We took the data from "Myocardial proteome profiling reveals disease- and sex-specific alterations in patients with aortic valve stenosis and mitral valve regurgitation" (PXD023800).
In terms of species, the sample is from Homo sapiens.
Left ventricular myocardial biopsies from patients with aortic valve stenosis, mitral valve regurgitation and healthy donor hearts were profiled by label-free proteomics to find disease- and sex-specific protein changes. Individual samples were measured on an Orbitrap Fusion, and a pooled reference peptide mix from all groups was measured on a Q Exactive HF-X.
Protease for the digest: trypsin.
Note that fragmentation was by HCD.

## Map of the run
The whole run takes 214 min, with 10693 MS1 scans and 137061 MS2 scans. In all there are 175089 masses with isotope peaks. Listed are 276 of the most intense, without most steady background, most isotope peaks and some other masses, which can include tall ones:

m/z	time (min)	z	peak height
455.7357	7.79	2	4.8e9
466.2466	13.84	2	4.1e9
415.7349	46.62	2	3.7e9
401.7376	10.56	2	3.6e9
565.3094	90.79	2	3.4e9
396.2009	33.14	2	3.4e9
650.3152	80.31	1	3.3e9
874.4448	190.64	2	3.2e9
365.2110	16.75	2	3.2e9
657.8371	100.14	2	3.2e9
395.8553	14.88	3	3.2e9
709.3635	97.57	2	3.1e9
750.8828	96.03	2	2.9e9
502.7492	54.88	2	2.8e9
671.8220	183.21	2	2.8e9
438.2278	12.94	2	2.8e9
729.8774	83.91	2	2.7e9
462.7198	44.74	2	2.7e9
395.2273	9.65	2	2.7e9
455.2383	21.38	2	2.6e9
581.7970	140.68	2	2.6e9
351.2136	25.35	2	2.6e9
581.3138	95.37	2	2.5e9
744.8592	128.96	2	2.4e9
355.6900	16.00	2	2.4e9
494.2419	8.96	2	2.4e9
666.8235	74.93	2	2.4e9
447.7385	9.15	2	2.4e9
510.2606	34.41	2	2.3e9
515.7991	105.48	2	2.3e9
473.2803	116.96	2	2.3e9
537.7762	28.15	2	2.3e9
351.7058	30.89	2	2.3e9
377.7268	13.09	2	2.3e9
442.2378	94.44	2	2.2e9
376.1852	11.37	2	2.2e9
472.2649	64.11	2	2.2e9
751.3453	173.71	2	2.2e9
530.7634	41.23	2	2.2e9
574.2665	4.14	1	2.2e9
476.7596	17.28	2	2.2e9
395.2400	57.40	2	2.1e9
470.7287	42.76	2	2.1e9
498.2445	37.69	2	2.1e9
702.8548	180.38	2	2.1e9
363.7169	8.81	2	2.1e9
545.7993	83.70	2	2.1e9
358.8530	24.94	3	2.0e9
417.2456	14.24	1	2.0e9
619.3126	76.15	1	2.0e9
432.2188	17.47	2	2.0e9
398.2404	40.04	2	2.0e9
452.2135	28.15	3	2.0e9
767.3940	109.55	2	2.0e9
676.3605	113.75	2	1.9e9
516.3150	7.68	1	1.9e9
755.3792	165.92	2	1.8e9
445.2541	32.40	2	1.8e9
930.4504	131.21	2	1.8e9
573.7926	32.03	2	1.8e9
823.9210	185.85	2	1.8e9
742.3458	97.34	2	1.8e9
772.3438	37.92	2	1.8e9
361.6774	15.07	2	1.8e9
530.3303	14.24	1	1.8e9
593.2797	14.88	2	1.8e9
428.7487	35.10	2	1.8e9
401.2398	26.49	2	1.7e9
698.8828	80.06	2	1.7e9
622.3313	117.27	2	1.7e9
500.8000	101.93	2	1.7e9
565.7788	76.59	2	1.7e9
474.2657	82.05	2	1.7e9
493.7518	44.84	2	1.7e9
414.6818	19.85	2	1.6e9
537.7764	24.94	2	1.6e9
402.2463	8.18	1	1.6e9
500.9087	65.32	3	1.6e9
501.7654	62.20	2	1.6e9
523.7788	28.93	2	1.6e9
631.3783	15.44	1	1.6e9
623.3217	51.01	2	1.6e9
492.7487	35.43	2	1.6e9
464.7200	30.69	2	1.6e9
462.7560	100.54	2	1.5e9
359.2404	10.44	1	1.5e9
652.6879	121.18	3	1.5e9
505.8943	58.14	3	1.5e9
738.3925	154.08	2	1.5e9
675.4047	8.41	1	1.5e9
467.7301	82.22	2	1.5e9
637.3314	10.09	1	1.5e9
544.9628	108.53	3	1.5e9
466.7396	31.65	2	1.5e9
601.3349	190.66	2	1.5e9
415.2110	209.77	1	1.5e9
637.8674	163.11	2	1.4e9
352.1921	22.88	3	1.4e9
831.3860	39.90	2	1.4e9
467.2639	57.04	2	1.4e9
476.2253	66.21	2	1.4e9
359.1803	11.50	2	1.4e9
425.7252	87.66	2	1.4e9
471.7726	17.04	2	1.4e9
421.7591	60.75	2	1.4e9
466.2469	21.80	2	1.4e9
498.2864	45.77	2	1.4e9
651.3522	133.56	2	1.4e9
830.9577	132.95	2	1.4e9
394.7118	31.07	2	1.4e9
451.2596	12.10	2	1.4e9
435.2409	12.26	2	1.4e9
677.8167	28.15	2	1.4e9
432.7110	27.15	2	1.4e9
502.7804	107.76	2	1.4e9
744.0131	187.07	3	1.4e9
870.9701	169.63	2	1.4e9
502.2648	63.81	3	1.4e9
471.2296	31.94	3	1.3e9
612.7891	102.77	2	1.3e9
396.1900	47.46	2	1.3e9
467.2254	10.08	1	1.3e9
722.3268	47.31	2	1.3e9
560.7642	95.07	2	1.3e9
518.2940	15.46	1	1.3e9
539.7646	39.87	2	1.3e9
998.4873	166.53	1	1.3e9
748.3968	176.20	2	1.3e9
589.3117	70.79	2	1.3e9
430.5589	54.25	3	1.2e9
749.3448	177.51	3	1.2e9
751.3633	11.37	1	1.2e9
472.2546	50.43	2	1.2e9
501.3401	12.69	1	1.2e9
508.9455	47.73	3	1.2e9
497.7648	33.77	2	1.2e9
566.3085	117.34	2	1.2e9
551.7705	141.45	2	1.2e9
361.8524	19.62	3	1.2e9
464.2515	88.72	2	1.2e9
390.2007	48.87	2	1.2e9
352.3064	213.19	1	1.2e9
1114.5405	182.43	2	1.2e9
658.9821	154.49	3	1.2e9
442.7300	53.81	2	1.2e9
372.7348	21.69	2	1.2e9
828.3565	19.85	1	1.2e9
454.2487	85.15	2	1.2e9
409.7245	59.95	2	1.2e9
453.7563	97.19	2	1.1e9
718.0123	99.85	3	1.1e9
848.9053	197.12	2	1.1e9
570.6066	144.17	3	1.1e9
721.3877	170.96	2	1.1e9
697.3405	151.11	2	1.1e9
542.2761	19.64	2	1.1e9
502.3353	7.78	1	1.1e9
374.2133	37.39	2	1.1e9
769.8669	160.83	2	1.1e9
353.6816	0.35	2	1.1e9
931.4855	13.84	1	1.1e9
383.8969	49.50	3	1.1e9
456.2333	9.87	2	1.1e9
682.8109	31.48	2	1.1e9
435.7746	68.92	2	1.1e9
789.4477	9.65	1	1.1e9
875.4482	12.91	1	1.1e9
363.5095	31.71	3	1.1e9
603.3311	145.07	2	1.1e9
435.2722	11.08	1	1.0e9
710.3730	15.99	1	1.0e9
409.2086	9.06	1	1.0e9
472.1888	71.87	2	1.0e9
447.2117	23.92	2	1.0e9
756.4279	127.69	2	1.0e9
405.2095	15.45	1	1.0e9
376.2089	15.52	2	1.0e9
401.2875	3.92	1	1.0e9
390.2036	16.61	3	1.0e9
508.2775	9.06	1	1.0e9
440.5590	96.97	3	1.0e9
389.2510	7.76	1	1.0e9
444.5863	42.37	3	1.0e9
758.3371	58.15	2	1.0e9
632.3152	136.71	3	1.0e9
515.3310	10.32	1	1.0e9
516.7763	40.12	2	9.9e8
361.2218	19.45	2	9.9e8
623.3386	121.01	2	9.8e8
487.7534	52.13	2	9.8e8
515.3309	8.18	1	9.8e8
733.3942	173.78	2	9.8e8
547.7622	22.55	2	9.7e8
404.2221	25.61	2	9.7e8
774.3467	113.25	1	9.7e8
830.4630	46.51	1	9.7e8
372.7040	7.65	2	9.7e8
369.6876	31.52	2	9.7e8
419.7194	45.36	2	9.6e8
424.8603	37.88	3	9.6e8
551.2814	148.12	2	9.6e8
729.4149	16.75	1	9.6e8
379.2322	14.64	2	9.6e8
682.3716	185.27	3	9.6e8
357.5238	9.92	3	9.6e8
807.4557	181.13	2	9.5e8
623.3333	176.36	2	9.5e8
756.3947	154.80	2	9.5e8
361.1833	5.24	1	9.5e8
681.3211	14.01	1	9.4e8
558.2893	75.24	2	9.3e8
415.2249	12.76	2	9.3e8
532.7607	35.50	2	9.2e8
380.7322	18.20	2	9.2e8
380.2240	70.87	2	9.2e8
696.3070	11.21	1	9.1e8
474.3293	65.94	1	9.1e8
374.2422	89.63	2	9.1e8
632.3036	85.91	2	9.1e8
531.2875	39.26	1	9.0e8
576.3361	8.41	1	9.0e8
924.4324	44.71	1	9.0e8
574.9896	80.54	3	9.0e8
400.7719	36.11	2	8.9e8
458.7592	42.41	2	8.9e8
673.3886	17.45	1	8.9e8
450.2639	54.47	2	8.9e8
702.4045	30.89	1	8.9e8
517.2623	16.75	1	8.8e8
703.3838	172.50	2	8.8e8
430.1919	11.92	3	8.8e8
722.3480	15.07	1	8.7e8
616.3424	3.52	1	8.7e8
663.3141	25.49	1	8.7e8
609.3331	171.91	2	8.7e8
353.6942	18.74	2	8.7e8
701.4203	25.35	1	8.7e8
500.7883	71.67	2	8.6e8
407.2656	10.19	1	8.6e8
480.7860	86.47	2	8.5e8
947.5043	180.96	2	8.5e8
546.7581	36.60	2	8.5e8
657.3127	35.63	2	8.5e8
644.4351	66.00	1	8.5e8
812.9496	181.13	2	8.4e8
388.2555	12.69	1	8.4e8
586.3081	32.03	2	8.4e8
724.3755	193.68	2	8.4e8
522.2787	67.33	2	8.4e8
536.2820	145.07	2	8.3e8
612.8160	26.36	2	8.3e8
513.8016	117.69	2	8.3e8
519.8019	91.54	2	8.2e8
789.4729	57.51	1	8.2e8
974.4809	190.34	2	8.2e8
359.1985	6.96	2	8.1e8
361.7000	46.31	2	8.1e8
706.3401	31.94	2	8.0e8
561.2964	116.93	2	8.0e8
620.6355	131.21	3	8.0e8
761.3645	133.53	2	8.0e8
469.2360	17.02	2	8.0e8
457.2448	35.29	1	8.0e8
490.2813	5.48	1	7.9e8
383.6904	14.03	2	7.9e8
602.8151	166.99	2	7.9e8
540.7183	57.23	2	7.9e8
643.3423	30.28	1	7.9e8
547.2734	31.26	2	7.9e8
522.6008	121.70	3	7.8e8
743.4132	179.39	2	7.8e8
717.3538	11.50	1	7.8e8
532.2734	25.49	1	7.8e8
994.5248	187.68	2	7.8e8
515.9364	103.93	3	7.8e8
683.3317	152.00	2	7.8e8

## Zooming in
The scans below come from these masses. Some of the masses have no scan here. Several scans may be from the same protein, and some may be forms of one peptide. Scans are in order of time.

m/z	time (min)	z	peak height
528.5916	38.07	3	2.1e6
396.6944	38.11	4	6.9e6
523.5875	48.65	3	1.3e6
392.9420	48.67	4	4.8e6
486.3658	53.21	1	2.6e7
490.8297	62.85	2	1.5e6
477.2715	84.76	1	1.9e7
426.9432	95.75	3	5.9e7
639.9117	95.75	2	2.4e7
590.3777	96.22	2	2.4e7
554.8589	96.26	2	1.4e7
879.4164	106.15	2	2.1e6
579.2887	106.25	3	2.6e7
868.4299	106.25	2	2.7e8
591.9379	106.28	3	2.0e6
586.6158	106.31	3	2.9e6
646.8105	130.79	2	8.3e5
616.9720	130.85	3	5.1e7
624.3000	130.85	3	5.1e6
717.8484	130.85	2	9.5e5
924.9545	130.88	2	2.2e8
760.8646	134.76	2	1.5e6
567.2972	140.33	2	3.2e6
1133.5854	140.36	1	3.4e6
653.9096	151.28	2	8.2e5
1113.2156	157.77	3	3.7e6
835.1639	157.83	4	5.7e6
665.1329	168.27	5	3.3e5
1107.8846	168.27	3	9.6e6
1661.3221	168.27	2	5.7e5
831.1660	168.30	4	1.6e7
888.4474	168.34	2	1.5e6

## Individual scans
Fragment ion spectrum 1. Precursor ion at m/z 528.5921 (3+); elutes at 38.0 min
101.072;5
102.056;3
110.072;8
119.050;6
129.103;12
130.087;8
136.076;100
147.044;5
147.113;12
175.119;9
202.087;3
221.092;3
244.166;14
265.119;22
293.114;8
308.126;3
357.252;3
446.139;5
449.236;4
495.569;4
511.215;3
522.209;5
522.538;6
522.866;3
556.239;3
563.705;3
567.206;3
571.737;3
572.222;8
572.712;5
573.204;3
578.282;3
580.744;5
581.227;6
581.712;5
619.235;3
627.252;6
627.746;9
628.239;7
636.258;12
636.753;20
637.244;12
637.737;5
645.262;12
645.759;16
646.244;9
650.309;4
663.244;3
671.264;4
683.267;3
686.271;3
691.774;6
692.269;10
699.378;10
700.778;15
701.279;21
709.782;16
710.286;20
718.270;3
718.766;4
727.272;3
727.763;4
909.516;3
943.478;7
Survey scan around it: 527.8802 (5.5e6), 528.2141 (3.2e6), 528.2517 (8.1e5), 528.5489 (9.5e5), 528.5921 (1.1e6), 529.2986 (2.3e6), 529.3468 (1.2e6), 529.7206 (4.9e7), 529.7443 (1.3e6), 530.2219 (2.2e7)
Candidate: none found

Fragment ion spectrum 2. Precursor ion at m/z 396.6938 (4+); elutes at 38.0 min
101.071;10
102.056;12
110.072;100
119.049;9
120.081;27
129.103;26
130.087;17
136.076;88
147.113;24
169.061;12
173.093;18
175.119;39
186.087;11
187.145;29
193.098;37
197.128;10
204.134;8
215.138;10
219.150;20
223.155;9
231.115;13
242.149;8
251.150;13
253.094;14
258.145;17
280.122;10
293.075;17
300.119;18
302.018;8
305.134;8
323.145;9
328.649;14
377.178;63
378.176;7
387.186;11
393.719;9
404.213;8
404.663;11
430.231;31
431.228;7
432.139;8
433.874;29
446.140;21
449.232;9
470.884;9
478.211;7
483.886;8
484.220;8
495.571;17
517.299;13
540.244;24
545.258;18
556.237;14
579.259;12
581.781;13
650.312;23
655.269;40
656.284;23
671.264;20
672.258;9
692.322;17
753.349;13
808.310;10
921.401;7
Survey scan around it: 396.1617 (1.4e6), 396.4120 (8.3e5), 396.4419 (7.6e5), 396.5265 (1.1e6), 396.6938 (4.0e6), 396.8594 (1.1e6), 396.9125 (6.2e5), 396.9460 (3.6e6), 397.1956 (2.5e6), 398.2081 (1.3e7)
Candidate: VGQHLQLH(ox)DSYDR
Certainty: 70%
Competing matches: another sequence or form (prob. 30%)
Protein: Myosin-binding protein C, cardiac-type (MYBPC3, Q14896), if the peptide is right
Annotated peaks:
  110.072 imm(H)
  136.076 imm(Y)
  655.269 y5
  175.119 y1
  433.874 y10(3+)
  129.103 a2
  540.244 y4
  650.312 y10(2+)
  495.571 y12(3+)
  581.781 y9(2+)
  404.663 y6(2+)
  101.071 imm(Q)
  808.310 y6
  323.145 internal GQH
  921.401 y7

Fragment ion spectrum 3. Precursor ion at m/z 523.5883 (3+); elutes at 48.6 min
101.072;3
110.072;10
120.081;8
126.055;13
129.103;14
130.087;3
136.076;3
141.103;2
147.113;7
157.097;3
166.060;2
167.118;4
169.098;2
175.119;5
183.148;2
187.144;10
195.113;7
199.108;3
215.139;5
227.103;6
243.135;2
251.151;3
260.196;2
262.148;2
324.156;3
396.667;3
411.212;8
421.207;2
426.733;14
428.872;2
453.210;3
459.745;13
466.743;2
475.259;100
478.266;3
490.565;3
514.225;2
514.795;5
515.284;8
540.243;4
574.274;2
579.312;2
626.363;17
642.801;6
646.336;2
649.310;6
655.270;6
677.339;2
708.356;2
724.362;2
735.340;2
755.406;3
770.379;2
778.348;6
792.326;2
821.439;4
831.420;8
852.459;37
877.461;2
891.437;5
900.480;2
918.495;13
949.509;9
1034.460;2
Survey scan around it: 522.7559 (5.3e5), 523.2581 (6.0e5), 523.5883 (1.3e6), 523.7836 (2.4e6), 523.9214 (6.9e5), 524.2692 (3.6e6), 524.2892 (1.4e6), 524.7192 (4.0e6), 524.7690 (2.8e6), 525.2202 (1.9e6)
Candidate: VGQHLQ(deam)LHDSYDR
Certainty: 98%
Protein: Myosin-binding protein C, cardiac-type (MYBPC3, Q14896)
Annotated peaks:
  129.103 a2
  110.072 imm(H)
  655.270 y5
  642.801 y10(2+)
  175.119 y1
  540.243 y4
  396.667 y6(2+)
  136.076 imm(Y)
  453.210 y3
  157.097 b2
  101.072 imm(Q)
  490.565 y12(3+)
  428.872 y10(3+)
  646.336 b6-H2O
  574.274 y9(2+)
  735.340 y12(2+)
  1034.460 y8
  792.326 y6

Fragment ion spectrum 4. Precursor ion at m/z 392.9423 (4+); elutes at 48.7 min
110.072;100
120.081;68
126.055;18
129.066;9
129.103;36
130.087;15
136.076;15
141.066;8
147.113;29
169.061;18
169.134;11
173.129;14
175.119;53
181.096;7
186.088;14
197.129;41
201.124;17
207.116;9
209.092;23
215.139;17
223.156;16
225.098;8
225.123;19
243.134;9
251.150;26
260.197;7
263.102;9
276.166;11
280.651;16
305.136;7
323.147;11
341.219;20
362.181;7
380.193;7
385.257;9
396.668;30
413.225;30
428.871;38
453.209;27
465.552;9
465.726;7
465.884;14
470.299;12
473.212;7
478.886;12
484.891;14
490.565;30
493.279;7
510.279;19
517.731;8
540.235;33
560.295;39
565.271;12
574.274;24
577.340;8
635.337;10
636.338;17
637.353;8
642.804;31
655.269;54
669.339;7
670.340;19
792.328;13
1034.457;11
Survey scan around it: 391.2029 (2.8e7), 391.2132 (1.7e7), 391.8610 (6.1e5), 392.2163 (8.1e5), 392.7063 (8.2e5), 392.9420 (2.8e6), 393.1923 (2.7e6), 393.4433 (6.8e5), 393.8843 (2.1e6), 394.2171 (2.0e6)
The same neutral mass as scan 3, in a different charge state and at about the same time. The peaks in common include that scan's y5, y6, y6(2+), y8, y9(2+), y10(2+), y10(3+) and y12(3+).
Candidate: VGQHLQ(deam)LHDSYDR
Certainty: 98%
Protein: Myosin-binding protein C, cardiac-type (MYBPC3, Q14896)
Annotated peaks:
  110.072 imm(H)
  655.269 y5
  175.119 y1
  428.871 y10(3+)
  129.103 a2
  642.804 y10(2+)
  396.668 y6(2+)
  490.565 y12(3+)
  453.209 y3
  251.150 internal HL
  574.274 y9(2+)
  215.139 internal LQ(deam)-CO
  223.156 internal HL-CO
  136.076 imm(Y)
  186.088 internal GQ
  465.884 b12(3+) 13C
  792.328 y6
  565.271 y9-H2O(2+)
  323.147 internal GQH
  1034.457 y8
  465.552 b12(3+)
  243.134 internal LQ(deam)
  517.731 y8(2+)
  493.279 internal HLQ(deam)L
  380.193 internal HLQ(deam)

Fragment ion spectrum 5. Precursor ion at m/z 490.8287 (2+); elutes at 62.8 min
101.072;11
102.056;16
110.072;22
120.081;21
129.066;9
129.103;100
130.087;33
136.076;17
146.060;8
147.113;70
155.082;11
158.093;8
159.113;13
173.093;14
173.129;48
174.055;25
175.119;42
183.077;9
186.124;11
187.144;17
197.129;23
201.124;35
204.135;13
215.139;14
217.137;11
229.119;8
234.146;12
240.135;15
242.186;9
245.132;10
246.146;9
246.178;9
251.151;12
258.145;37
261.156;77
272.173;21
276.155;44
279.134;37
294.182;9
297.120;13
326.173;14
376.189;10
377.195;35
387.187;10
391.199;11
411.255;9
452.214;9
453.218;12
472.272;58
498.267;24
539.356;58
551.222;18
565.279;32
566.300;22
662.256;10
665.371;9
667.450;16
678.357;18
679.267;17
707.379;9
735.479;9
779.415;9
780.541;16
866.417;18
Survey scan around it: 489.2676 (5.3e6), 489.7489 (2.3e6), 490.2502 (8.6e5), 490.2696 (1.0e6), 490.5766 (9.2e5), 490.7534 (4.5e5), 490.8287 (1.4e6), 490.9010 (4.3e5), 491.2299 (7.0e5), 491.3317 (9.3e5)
Candidate: SLLKPPVVK
Certainty: 98%
Protein: Myosin-binding protein C, cardiac-type (MYBPC3, Q14896)
Annotated peaks:
  129.103 y1-H2O
  147.113 y1
  539.356 b5
  173.129 a2
  201.124 b2
  130.087 y1-NH3
  667.450 y6
  780.541 y7
  246.178 y2
  735.479 b7
  294.182 internal PPV

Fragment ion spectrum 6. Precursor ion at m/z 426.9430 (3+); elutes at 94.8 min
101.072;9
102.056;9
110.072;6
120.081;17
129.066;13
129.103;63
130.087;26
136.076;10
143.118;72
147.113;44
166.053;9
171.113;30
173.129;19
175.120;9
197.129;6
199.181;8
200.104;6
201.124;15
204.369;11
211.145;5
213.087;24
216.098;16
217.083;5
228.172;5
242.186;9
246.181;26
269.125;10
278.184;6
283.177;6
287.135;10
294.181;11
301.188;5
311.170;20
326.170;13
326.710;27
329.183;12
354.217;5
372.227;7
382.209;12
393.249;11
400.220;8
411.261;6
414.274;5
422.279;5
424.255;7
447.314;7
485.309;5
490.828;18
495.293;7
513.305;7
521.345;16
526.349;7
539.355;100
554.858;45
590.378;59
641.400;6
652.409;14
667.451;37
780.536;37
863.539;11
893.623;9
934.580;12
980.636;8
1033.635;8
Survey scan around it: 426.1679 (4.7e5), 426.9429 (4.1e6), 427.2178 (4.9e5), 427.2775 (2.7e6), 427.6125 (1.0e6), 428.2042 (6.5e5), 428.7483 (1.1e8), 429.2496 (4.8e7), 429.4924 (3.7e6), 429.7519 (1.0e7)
Compared with scan 5, this peptide measures about 298.16 Da heavier. Recurring here: that scan's y1, y2, y6 and y7. Moved by the same mass: that scan's b7 to 1033.635 (b11 here).
Candidate: VAGASLLKPPVVK
Certainty: 99%
Protein: Myosin-binding protein C, cardiac-type (MYBPC3, Q14896)
Annotated peaks:
  539.355 y5
  143.118 a2
  129.103 y1-H2O
  590.378 y12(2+)
  554.858 y11(2+)
  147.113 y1
  667.451 y6
  780.536 y7
  171.113 b2
  130.087 y1-NH3
  246.181 y2
  173.129 y3(2+)
  490.828 y9(2+)
  216.098 internal GAS
  201.124 internal SL
  129.066 internal AG
  329.183 internal GASL
  934.580 b10
  294.181 internal PPV
  393.249 internal PPVV
  287.135 internal AGAS
  893.623 y8
  242.186 internal LK
  101.072 internal AG-CO
  1033.635 b11
  526.349 y10(2+)
  447.314 y8(2+)
  200.104 internal AGA
  197.129 internal PV
  422.279 internal KPPV
  228.172 y2-H2O

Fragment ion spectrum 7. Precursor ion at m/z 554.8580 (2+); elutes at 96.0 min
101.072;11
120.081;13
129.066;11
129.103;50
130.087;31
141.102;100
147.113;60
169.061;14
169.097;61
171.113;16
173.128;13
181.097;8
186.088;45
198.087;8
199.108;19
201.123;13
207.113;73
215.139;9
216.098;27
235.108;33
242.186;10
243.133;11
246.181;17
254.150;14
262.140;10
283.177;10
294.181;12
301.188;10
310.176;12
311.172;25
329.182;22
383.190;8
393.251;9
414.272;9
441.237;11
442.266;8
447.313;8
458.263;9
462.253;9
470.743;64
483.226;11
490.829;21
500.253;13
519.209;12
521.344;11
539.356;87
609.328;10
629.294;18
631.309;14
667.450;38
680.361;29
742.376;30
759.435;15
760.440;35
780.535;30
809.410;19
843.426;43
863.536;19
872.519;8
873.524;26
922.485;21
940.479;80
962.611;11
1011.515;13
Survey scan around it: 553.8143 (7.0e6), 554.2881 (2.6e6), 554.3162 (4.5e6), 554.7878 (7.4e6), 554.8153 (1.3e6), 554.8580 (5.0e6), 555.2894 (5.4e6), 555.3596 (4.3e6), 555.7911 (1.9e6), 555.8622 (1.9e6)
Relative to scan 5, the neutral mass is about 128.06 Da heavier. The peaks in common include scan 5's y1, y2, y6 and y7. Moved by the same mass: scan 5's b2 to 329.182 (b4 here), b7 to 863.536 (b9 here).
Candidate: GASLLKPPVVK
Certainty: 99%
Protein: Myosin-binding protein C, cardiac-type (MYBPC3, Q14896)
Annotated peaks:
  539.356 y5
  147.113 y1
  129.103 y1-H2O
  667.450 y6
  130.087 y1-NH3
  780.535 y7
  216.098 b3
  311.172 b4-H2O
  329.182 b4
  490.829 y9(2+)
  863.536 b9
  246.181 y2
  294.181 internal PPV
  129.066 b2
  101.072 a2
  962.611 b10
  301.188 a4
  414.272 a5
  393.251 internal PPVV
  447.313 y8(2+)
  442.266 b5
  198.087 b3-H2O

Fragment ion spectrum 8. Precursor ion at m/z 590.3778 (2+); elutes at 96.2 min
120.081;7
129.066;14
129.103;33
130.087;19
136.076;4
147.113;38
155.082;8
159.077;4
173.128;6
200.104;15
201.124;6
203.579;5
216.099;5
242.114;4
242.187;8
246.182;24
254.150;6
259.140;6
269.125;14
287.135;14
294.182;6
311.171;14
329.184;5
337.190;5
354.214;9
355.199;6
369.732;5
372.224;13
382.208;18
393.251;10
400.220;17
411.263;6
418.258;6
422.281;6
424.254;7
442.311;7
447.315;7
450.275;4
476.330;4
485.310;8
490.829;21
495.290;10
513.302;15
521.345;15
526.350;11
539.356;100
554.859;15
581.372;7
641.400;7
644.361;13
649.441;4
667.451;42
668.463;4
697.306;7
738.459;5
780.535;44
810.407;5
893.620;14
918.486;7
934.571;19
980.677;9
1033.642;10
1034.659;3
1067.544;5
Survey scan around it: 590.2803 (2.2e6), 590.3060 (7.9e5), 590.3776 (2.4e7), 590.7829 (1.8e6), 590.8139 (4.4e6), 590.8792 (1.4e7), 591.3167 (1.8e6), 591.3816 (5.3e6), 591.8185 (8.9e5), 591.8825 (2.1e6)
Relative to scan 7, the neutral mass is about 71.04 Da heavier. The peaks in common include scan 7's y1, y2, y5, y6, y7, y8(2+) and y9(2+). Shifted by that mass: scan 7's b2 to 200.104 (b3 here), b3 to 287.135 (b4 here), b4 to 400.220 (b5 here), b5 to 513.302 (b6 here), b9 to 934.571 (b10 here).
Candidate: AGASLLKPPVVK
Certainty: 99%
Protein: Myosin-binding protein C, cardiac-type (MYBPC3, Q14896)
Annotated peaks:
  539.356 y5
  780.535 y7
  667.451 y6
  147.113 y1
  129.103 y1-H2O
  246.182 y2
  490.829 y9(2+)
  130.087 y1-NH3
  934.571 b10
  382.208 b5-H2O
  400.220 b5
  513.302 b6
  200.104 b3
  554.859 y11(2+)
  269.125 b4-H2O
  129.066 b2
  893.620 y8
  287.135 b4
  372.224 a5
  526.350 y10(2+)
  1033.642 b11
  393.251 internal PPVV
  495.290 b6-H2O
  485.310 a6
  242.187 internal LK
  581.372 precursor-H2O(2+)
  641.400 b7
  447.315 y8(2+)
  173.128 internal SL-CO
  259.140 a4
  201.124 internal SL
  418.258 b9(2+)
  422.281 internal KPPV
  294.182 internal PPV
  738.459 b8
  369.732 b8(2+)
  329.184 internal GASL
  216.099 internal GAS
  159.077 internal AS
  1034.659 y10-NH3

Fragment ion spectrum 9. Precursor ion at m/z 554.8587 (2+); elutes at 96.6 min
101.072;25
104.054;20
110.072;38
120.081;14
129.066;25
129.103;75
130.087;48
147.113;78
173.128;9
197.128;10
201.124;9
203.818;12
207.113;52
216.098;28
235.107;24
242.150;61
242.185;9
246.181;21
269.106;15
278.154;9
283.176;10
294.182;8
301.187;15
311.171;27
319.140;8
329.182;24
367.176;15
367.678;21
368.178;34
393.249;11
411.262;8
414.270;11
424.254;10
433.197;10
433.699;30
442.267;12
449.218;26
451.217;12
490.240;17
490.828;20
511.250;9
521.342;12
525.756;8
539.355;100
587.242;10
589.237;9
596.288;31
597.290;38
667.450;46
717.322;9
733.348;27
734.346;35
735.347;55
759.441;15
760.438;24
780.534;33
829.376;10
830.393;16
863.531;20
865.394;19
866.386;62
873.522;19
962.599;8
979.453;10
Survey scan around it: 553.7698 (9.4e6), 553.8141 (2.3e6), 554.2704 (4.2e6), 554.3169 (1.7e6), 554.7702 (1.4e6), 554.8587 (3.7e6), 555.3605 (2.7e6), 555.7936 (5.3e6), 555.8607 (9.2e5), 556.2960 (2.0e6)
Same precursor as scan 7. Shared peaks include that scan's b9, b10, y1, y2, y5, y6, y7 and y9(2+).
Candidate: GASLLKPPVVK
Certainty: 99%
Protein: Myosin-binding protein C, cardiac-type (MYBPC3, Q14896)
Annotated peaks:
  539.355 y5
  147.113 y1
  129.103 y1-H2O
  130.087 y1-NH3
  667.450 y6
  780.534 y7
  216.098 b3
  311.171 b4-H2O
  101.072 a2
  129.066 b2
  329.182 b4
  246.181 y2
  863.531 b9
  490.828 y9(2+)
  301.187 a4
  442.267 b5
  414.270 a5
  393.249 internal PPVV
  424.254 b5-H2O
  294.182 internal PPV
  962.599 b10

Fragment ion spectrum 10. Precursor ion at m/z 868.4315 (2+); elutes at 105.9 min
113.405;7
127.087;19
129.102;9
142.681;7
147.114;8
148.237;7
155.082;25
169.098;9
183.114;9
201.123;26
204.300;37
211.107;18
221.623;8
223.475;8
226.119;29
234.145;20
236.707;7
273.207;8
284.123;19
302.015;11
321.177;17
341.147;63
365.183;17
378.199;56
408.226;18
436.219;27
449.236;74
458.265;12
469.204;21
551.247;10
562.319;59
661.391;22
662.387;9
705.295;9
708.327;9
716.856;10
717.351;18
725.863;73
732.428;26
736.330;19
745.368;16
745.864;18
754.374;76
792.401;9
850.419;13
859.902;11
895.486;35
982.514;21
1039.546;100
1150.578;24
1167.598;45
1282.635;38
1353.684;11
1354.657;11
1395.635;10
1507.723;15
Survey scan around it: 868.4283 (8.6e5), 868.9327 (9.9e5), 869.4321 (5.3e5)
Candidate: EVGPADQGSYAVIAGSSK
Certainty: 99%
Protein: Myosin-binding protein C, cardiac-type (MYBPC3, Q14896)
Annotated peaks:
  1039.546 y11
  754.374 y16(2+)
  449.236 y5
  725.863 y15(2+)
  341.147 internal GPAD
  562.319 y6
  378.199 y4
  1167.598 y12
  1282.635 y13
  895.486 y9
  226.119 internal GPA
  436.219 b5-H2O
  732.428 y8
  201.123 a2
  155.082 internal GP
  1150.578 y12-NH3
  661.391 y7
  982.514 y10
  469.204 internal PADQG
  234.145 y2
  284.123 internal PAD
  736.330 b8-H2O
  127.087 internal GP-CO
  745.864 y16-NH3(2+)
  717.351 y15-NH3(2+)
  211.107 b2-H2O
  365.183 b4-H2O
  321.177 y3
  745.368 y16-H2O(2+)
  1507.723 y16
  1353.684 y14
  859.902 precursor-NH3(2+)
  551.247 b6-H2O
  716.856 y15-H2O(2+)
  169.098 internal PA
  129.102 y1-H2O
  147.114 y1

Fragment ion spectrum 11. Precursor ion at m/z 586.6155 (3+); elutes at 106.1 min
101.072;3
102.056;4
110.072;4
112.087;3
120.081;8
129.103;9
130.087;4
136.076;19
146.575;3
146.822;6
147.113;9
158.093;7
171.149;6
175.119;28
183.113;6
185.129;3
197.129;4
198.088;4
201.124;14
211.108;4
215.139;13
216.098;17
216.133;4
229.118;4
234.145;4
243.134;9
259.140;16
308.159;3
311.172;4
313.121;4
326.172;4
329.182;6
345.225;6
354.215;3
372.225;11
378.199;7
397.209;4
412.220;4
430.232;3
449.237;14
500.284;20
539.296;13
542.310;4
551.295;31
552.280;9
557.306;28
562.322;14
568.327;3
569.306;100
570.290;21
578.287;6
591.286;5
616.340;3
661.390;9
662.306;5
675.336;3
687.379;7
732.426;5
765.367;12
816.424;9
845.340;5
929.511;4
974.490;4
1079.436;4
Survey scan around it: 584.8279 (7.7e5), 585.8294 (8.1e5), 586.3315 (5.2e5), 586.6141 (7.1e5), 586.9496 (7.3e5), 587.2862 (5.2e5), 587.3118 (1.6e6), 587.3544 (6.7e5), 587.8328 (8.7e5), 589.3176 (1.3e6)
Candidate: EVGPADQGSYAVIAGSSK and a sodium ion in place of a proton (+21.982 Da), position not fixed by the fragments
Certainty: 40%
Competing matches: another sequence or form (prob. 60%)
Protein: Myosin-binding protein C, cardiac-type (MYBPC3, Q14896), if the peptide is right
Annotated peaks:
  136.076 imm(Y)
  216.098 internal AGS
  201.124 a2
  449.237 y5
  562.322 y6
  765.367 y16(2+)
  661.390 y7
  129.103 y1-H2O
  147.113 y1
  378.199 y4
  329.182 internal IAGS
  732.426 y8
  845.340 b9-H2O
  102.056 a1
  198.088 internal AGS-H2O
  234.145 y2
  229.118 b2
  1079.436 b11-H2O
  130.087 y1-NH3
  211.108 b2-H2O
  216.133 y2-H2O
  101.072 imm(Q)

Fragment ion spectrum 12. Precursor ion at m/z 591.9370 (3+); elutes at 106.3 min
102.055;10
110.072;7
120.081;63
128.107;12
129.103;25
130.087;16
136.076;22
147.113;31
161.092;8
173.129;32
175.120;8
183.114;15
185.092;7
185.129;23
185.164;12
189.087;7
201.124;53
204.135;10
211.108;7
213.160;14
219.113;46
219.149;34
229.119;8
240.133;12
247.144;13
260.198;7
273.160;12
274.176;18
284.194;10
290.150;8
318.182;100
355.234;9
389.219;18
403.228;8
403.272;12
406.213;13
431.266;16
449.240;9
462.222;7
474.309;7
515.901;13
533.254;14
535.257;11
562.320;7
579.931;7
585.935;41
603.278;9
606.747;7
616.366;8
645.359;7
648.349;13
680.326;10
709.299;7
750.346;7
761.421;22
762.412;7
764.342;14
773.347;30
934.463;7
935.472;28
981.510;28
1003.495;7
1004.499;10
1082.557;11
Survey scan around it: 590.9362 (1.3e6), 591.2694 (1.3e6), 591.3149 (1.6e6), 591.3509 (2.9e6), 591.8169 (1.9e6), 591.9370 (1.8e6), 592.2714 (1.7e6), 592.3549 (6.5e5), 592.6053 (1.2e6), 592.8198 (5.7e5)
Candidate: EVGPADQGSYAVIAGSSK plus a calcium ion in place of two protons (+37.947 Da), site not determined
Certainty: 40%
Competing matches: another sequence or form (prob. 60%)
Protein: Myosin-binding protein C, cardiac-type (MYBPC3, Q14896), if the peptide is right
Annotated peaks:
  201.124 a2
  585.935 precursor-H2O(3+)
  147.113 y1
  773.347 y16(2+)
  129.103 y1-H2O
  136.076 imm(Y)
  130.087 y1-NH3
  764.342 y16-H2O(2+)
  515.901 y16(3+)
  102.055 a1
  355.234 internal AVIA
  449.240 y5
  161.092 y3(2+)
  229.119 b2
  211.108 b2-H2O
  562.320 y6

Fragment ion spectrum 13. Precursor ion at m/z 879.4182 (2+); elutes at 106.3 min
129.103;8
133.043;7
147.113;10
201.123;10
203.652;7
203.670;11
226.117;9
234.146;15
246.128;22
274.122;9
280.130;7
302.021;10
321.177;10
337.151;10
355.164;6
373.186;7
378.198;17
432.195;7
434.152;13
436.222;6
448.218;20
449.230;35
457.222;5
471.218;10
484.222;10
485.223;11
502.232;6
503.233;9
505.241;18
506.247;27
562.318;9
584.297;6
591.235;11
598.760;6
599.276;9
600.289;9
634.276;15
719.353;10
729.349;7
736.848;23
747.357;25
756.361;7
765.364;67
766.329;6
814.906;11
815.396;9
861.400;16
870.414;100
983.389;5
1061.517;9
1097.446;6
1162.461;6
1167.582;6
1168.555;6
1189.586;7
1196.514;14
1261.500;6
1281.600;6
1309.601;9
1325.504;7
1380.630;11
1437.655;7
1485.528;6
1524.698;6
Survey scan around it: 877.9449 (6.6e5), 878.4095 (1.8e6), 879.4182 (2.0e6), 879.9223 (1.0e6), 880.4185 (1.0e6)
Candidate: none found

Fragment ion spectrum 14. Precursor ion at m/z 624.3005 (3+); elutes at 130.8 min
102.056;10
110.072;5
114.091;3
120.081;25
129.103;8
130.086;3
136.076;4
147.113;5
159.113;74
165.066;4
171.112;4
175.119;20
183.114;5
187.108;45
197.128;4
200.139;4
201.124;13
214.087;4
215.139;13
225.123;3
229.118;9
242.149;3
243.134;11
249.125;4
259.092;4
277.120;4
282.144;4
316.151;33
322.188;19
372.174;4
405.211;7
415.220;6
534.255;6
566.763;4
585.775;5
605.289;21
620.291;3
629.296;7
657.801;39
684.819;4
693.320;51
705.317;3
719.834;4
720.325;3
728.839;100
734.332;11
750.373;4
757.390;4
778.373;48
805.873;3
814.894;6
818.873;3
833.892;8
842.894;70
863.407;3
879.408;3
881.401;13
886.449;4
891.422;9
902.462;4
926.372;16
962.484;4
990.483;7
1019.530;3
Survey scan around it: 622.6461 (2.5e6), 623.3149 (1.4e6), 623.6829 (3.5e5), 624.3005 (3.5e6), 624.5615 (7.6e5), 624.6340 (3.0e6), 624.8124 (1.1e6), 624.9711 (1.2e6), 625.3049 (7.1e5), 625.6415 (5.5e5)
Candidate: no confident match

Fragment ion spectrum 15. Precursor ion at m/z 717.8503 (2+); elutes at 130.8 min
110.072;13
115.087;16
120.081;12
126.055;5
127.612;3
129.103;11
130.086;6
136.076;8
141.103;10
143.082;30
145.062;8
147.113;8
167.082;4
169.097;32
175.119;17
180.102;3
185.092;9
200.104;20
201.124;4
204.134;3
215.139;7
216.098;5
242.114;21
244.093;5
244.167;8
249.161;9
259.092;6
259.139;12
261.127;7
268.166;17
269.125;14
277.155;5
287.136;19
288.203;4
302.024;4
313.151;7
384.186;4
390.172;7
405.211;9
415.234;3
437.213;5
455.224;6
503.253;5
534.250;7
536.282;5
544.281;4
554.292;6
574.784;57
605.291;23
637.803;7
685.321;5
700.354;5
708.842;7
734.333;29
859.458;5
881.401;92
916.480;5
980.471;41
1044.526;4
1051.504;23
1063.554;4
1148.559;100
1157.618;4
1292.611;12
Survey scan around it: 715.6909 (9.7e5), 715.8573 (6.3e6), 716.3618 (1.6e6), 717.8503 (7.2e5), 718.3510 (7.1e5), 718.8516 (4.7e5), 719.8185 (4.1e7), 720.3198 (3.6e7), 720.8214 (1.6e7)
Candidate: AAGSPAVFEAETER
Certainty: 99%
Protein: Myosin-binding protein C, cardiac-type (MYBPC3, Q14896)
Annotated peaks:
  1148.559 y10
  881.401 y7
  574.784 y10(2+)
  980.471 y8
  169.097 internal PA
  143.082 b2
  734.333 y6
  1051.504 y9
  605.291 y5
  242.114 internal GSP
  200.104 b3
  287.136 b4
  268.166 internal PAV
  175.119 y1
  115.087 a2
  269.125 b4-H2O
  1292.611 y12
  259.139 a4
  120.081 imm(F)
  141.103 internal PA-CO
  405.211 y3
  185.092 internal SP
  145.062 internal GS
  637.803 y12-H2O(2+)
  534.250 y4
  708.842 precursor-H2O(2+)
  313.151 internal AGSP
  554.292 b7
  455.224 b6
  536.282 b7-H2O
  437.213 b6-H2O
  216.098 internal AGS
  384.186 b5
  167.082 internal SP-H2O
  544.281 internal PAVFE
  415.234 internal PAVF

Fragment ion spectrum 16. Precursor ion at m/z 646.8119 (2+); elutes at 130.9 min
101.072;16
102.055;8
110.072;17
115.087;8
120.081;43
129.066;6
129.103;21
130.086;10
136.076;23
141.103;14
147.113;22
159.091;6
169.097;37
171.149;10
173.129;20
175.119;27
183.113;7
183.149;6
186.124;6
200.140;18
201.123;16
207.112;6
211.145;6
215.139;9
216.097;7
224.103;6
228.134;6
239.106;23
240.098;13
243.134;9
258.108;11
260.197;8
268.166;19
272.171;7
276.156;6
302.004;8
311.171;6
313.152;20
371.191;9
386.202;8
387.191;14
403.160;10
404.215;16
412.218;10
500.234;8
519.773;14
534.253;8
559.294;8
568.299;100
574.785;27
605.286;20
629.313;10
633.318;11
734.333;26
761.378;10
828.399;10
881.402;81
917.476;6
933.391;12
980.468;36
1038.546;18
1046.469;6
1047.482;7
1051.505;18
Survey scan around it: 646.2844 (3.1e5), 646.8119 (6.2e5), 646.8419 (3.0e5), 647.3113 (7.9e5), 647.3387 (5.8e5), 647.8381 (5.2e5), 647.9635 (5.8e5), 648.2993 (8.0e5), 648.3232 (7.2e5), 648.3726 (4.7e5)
Relative to scan 15, this peptide measures about 142.08 Da lighter. Recurring here: that scan's y1, y4, y5, y6, y7, y8, y9 and y10(2+). Shifted by that mass: that scan's b6 to 313.152 (b4 here), b7 to 412.218 (b5 here).
Candidate: GSPAVFEAETER
Certainty: 99%
Protein: Myosin-binding protein C, cardiac-type (MYBPC3, Q14896)
Annotated peaks:
  881.402 y7
  120.081 imm(F)
  980.468 y8
  574.785 y10(2+)
  175.119 y1
  734.333 y6
  605.286 y5
  313.152 b4
  268.166 internal PAV
  1051.505 y9
  412.218 b5
  534.253 y4
  559.294 b6
  102.055 imm(E)
  224.103 b3-H2O

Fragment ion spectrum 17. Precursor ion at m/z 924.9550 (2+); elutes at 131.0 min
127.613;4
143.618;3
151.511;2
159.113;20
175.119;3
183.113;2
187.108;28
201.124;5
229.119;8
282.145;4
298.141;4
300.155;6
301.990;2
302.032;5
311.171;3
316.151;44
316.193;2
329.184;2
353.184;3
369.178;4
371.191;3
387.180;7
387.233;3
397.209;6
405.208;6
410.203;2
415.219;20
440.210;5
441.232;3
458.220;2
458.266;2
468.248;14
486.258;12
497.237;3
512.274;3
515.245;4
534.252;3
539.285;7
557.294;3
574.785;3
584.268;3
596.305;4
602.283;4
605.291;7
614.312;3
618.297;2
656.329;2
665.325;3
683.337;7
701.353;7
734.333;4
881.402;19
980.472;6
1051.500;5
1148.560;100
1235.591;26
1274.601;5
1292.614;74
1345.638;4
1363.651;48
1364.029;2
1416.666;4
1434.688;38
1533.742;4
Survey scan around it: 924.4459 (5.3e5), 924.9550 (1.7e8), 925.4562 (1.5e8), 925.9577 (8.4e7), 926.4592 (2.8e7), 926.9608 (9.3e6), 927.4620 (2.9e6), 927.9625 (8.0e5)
Compared with scan 15, this peptide measures about 414.21 Da heavier. The two peak together, so the shorter may have broken off the longer in the ion source. Shared peaks include scan 15's y5, y6, y7, y8, y9, y10, y10(2+) and y12. Moved by the same mass: that scan's b2 to 557.294 (b6 here), b3 to 614.312 (b7 here), b4 to 701.353 (b8 here).
Candidate: SVEVAAGSPAVFEAETER
Certainty: 99%
Protein: Myosin-binding protein C, cardiac-type (MYBPC3, Q14896)
Annotated peaks:
  1148.560 y10
  1292.614 y12
  1363.651 y13
  316.151 b3
  1434.688 y14
  187.108 b2
  1235.591 y11
  415.219 b4
  159.113 a2
  881.402 y7
  468.248 b5-H2O
  486.258 b5
  229.119 internal VE
  605.291 y5
  539.285 b6-H2O
  683.337 b8-H2O
  701.353 b8
  980.472 y8
  397.209 b4-H2O
  405.208 y3
  300.155 internal EVA
  1051.500 y9
  201.124 internal VE-CO
  1274.601 y12-H2O
  596.305 b7-H2O
  734.333 y6
  1345.638 y13-H2O
  282.145 internal EVA-H2O
  1416.666 y14-H2O
  298.141 b3-H2O
  557.294 b6
  175.119 y1
  534.252 y4
  574.785 y10(2+)
  371.191 internal EVAA
  614.312 b7
  618.297 y11(2+)

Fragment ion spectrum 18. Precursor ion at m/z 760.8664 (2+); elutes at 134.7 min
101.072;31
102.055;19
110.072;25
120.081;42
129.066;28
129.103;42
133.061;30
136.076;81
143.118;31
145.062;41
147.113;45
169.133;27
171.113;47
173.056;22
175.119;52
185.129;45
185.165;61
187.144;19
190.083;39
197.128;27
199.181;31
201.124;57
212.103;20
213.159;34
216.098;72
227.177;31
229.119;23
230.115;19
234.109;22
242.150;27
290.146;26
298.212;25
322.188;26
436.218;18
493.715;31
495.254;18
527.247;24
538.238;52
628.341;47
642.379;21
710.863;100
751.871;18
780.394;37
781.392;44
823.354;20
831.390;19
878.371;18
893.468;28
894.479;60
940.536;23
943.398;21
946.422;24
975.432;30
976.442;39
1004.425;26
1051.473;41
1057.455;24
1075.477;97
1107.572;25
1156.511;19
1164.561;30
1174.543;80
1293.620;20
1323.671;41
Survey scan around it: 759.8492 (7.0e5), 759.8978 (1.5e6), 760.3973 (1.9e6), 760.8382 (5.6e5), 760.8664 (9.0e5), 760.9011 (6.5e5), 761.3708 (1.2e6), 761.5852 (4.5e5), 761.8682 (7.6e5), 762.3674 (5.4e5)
Candidate: EVGPADQGSYAVIAGS
Certainty: 90%
Protein: Myosin-binding protein C, cardiac-type (MYBPC3, Q14896)
Annotated peaks:
  1075.477 b11
  136.076 imm(Y)
  1174.543 b12
  216.098 y3-H2O
  201.124 a2
  145.062 y2-H2O
  976.442 a10
  101.072 imm(Q)
  242.150 internal IAG
  1004.425 b10
  1057.455 b11-H2O
  229.119 b2
  234.109 y3
  823.354 b9-H2O
  102.055 a1
  751.871 precursor-H2O(2+)
  436.218 b5-H2O

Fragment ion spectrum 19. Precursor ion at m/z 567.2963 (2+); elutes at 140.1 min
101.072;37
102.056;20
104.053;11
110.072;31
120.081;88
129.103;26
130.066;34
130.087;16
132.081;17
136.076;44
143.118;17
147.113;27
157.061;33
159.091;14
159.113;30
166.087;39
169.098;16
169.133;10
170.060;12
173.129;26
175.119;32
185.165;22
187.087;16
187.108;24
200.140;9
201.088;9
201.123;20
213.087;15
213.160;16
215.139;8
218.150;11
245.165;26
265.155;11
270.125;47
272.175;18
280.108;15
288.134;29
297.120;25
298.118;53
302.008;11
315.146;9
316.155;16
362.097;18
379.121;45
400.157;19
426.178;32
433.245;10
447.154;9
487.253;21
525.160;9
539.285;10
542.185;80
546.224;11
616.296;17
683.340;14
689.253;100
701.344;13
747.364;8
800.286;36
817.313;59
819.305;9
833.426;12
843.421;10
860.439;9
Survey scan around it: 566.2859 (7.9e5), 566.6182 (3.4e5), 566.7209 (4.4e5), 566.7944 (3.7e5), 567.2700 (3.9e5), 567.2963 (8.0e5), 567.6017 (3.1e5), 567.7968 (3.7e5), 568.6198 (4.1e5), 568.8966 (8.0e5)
Against scan 17, this peptide measures about 715.32 Da lighter. The peaks in common include scan 17's b2 and b8. Shifted by that mass: scan 17's y7 to 166.087 (y1 here), y8 to 265.155 (y2 here), y10 to 433.245 (y4 here).
Candidate: SVEVAAGSPAVF
Certainty: 85%
Competing matches: another sequence or form (prob. 15%)
Protein: Myosin-binding protein C, cardiac-type (MYBPC3, Q14896)
Annotated peaks:
  120.081 imm(F)
  166.087 y1
  159.113 a2
  187.108 b2
  102.056 imm(E)
  169.098 b2-H2O
  683.340 b8-H2O
  701.344 b8
  265.155 y2
  433.245 y4
  539.285 b6-H2O

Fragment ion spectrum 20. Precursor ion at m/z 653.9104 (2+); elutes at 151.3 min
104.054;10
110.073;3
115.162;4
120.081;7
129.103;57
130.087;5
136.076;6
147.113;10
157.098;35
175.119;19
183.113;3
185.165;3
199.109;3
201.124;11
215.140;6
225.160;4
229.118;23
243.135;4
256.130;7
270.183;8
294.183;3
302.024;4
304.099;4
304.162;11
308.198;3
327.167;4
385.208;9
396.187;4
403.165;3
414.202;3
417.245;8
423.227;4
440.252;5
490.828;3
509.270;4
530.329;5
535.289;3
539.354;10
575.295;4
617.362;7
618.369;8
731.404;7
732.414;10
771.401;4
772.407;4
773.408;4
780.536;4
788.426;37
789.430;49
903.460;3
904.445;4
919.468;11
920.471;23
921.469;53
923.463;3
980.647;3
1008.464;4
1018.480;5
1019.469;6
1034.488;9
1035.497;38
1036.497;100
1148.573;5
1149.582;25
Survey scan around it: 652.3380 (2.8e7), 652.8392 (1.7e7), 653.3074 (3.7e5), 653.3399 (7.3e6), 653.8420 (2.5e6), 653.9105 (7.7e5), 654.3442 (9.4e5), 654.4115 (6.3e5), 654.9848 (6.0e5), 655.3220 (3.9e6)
Candidate: (fo)-VAGASLLKPPVVK
Certainty: 40%
Competing matches: another sequence or form (prob. 60%)
Protein: Myosin-binding protein C, cardiac-type (MYBPC3, Q14896), if the peptide is right
Annotated peaks:
  129.103 y1-H2O
  147.113 y1
  539.354 y5
  256.130 b3
  130.087 y1-NH3
  327.167 b4
  396.187 b5-H2O
  509.270 b6-H2O
  780.536 y7
  980.647 y9
  490.828 y9(2+)
  199.109 b2
  414.202 b5

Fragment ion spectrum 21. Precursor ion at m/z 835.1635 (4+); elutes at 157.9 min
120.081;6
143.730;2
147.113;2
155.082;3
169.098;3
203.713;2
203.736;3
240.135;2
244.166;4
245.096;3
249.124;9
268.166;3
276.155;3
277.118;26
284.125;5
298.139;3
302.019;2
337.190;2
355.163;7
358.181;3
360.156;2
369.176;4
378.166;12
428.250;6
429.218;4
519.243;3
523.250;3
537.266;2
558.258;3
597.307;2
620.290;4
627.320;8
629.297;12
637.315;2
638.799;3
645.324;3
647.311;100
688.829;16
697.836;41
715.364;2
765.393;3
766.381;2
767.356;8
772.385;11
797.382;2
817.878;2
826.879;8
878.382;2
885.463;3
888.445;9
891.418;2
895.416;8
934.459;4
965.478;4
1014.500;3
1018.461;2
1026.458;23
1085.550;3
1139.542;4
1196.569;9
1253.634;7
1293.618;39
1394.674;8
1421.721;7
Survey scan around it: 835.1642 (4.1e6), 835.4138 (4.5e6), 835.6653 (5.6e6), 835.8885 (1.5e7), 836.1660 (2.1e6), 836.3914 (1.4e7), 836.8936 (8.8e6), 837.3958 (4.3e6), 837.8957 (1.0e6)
Candidate: AEPM(ox)LAPAPAPAEATGAPGEAPAPAAELGESAPSPK
Certainty: 90%
Protein: Myosin-binding protein C, cardiac-type (MYBPC3, Q14896)
Annotated peaks:
  629.297 b6
  772.385 y8
  888.445 y19(2+)
  627.320 y13(2+)
  1253.634 y13
  1421.721 y15
  428.250 y4
  1139.542 y12-NH3
  965.478 b10
  244.166 y2
  1085.550 y11
  558.258 b5
  298.139 b3
  885.463 y9
  358.181 y7(2+)
  1014.500 y10
  147.113 y1
  797.382 b8
  715.364 y7
Probably mixed in: FETPGIMQFTNEEK (2+, m/z 835.89): y2 276.155, b2 277.118, b3 378.166, y4 519.243, y5 620.290, b6 645.324, y6 767.356, y7 895.416, y8 1026.458, y11 1293.618

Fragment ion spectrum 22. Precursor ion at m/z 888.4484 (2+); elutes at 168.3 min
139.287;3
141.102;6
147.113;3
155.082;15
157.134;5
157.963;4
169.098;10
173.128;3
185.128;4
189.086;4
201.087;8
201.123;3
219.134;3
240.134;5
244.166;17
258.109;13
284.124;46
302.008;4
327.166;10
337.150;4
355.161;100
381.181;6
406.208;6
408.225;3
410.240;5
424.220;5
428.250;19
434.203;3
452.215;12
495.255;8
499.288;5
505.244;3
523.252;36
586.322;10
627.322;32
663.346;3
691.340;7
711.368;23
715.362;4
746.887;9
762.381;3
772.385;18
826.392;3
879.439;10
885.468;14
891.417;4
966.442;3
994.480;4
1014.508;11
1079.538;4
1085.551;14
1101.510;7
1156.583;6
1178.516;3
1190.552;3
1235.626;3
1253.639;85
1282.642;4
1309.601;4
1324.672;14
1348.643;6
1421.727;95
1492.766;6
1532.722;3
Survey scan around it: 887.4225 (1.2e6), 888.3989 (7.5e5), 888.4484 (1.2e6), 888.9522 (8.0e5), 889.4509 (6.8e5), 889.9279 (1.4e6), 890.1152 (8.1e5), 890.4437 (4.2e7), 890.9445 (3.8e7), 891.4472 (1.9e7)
Against scan 21, the neutral mass is about 1561.74 Da lighter. The peaks in common include scan 21's y7, y8, y9, y10, y11, y13, y13(2+) and y15.
Candidate: PGEAPAPAAELGESAPSPK
Certainty: 99%
Protein: Myosin-binding protein C, cardiac-type (MYBPC3, Q14896)
Annotated peaks:
  355.161 b4
  1421.727 y15
  1253.639 y13
  284.124 b3
  523.252 b6
  627.322 y13(2+)
  711.368 y15(2+)
  428.250 y4
  772.385 y8
  244.166 y2
  155.082 b2
  885.468 y9
  1324.672 y14
  1085.551 y11
  258.109 internal GEA
  452.215 b5
  1014.508 y10
  879.439 precursor-H2O(2+)
  169.098 internal AP
  327.166 a4
  586.322 y6
  746.887 y16(2+)
  201.087 internal EA
  495.255 a6
  691.340 b8
  1492.766 y16
  1348.643 b15
  1156.583 y12
  141.102 internal AP-CO
  410.240 y4-H2O
  499.288 y5
  424.220 a5
  240.134 internal APA
  337.150 b4-H2O
  715.362 y7
  891.417 b10
  1532.722 b17
  147.113 y1
  762.381 b9
  408.225 internal PAPAA
  505.244 b6-H2O
  434.203 b5-H2O
  1235.626 y13-H2O
  663.346 a8

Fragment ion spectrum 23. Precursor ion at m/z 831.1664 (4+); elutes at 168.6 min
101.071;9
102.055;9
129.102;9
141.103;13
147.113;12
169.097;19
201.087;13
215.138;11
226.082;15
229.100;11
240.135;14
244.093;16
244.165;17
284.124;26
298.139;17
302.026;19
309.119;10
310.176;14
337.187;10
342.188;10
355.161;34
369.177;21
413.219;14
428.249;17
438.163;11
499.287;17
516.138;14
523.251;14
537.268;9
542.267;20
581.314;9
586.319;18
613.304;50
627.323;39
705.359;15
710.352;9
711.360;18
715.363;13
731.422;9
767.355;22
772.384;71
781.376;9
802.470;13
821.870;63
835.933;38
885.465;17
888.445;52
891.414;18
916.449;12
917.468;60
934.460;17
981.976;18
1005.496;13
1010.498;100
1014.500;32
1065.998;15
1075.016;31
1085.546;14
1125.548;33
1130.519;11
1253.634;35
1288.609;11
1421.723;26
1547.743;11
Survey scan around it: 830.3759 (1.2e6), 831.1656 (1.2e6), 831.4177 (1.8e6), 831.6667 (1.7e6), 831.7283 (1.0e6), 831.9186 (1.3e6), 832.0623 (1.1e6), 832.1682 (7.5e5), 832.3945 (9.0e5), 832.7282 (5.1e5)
Relative to scan 21, the neutral mass is about 15.99 Da lighter. Shared peaks include scan 21's y8, y9, y10, y11, y13, y13(2+), y15 and y19(2+). Shifted by that mass: that scan's b5 to 542.267, b6 to 613.304.
Candidate: AEPMLAPAPAPAEATGAPGEAPAPAAELGESAPSPK
Certainty: 99%
Protein: Myosin-binding protein C, cardiac-type (MYBPC3, Q14896)
Annotated peaks:
  772.384 y8
  888.445 y19(2+)
  613.304 b6
  627.323 y13(2+)
  1253.634 y13
  355.161 internal APGE
  1014.500 y10
  1421.723 y15
  284.124 internal PGE
  369.177 internal APAE
  542.267 b5
  586.319 y6
  711.360 y15(2+)
  885.465 y9
  244.165 y2
  298.139 b3
  428.249 y4
  499.287 y5
  240.135 internal APA
  413.219 internal PMLA
  523.251 internal PGEAPA
  1085.546 y11
  715.363 y7
  201.087 b2
  147.113 y1
  337.187 internal APAP
  710.352 b7
  102.055 imm(E)
  581.314 internal PMLAPA
  537.268 internal PAPAEA
  129.102 y1-H2O

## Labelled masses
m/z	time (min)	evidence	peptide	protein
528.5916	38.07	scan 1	unknown	-
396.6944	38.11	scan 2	VGQHLQLH(ox)DSYDR (uncertain)	MYBPC3, if the peptide is right
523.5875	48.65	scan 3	VGQHLQ(deam)LHDSYDR	MYBPC3
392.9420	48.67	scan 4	VGQHLQ(deam)LHDSYDR	MYBPC3
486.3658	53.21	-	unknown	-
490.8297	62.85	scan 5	SLLKPPVVK	MYBPC3
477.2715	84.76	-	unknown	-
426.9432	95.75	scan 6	VAGASLLKPPVVK	MYBPC3
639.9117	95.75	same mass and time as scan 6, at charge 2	VAGASLLKPPVVK	MYBPC3
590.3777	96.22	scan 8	AGASLLKPPVVK	MYBPC3
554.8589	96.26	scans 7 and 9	GASLLKPPVVK	MYBPC3
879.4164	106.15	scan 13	unknown	-
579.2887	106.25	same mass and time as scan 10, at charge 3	EVGPADQGSYAVIAGSSK	MYBPC3
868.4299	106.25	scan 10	EVGPADQGSYAVIAGSSK	MYBPC3
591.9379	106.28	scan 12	EVGPADQGSYAVIAGSSK with a calcium ion in place of two protons (+37.947 Da) (unlocalised) (only a guess)	MYBPC3, if the peptide is right
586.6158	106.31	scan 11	EVGPADQGSYAVIAGSSK, carrying a sodium ion in place of a proton (+21.982 Da) at an undetermined site (only a guess)	MYBPC3, if the peptide is right
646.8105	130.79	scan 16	GSPAVFEAETER	MYBPC3
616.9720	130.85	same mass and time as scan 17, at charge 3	SVEVAAGSPAVFEAETER	MYBPC3
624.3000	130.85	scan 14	unknown	-
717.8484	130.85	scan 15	AAGSPAVFEAETER	MYBPC3
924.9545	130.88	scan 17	SVEVAAGSPAVFEAETER	MYBPC3
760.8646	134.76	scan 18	EVGPADQGSYAVIAGS	MYBPC3
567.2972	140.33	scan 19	SVEVAAGSPAVF	MYBPC3
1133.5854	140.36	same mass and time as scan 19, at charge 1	SVEVAAGSPAVF	MYBPC3
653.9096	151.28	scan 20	(fo)-VAGASLLKPPVVK (only a guess)	MYBPC3, if the peptide is right
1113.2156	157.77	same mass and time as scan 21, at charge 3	AEPM(ox)LAPAPAPAEATGAPGEAPAPAAELGESAPSPK	MYBPC3
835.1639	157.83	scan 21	AEPM(ox)LAPAPAPAEATGAPGEAPAPAAELGESAPSPK	MYBPC3
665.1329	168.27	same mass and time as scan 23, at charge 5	AEPMLAPAPAPAEATGAPGEAPAPAAELGESAPSPK	MYBPC3
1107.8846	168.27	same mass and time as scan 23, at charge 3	AEPMLAPAPAPAEATGAPGEAPAPAAELGESAPSPK	MYBPC3
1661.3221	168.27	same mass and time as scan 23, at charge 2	AEPMLAPAPAPAEATGAPGEAPAPAAELGESAPSPK	MYBPC3
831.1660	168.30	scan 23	AEPMLAPAPAPAEATGAPGEAPAPAAELGESAPSPK	MYBPC3
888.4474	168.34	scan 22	PGEAPAPAAELGESAPSPK	MYBPC3

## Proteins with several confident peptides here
- Scans 3, 4, 5, 6, 7, 8, 9, 10, 15, 16, 17, 18, 19, 21, 22 and 23: 13 peptides of Myosin-binding protein C, cardiac-type (MYBPC3, Q14896). These scans cover residues 18-35, 70-87, 100-135, 178-190 and 203-215 of its 1274 residues. Scans 2, 11, 12 and 20 may belong here too.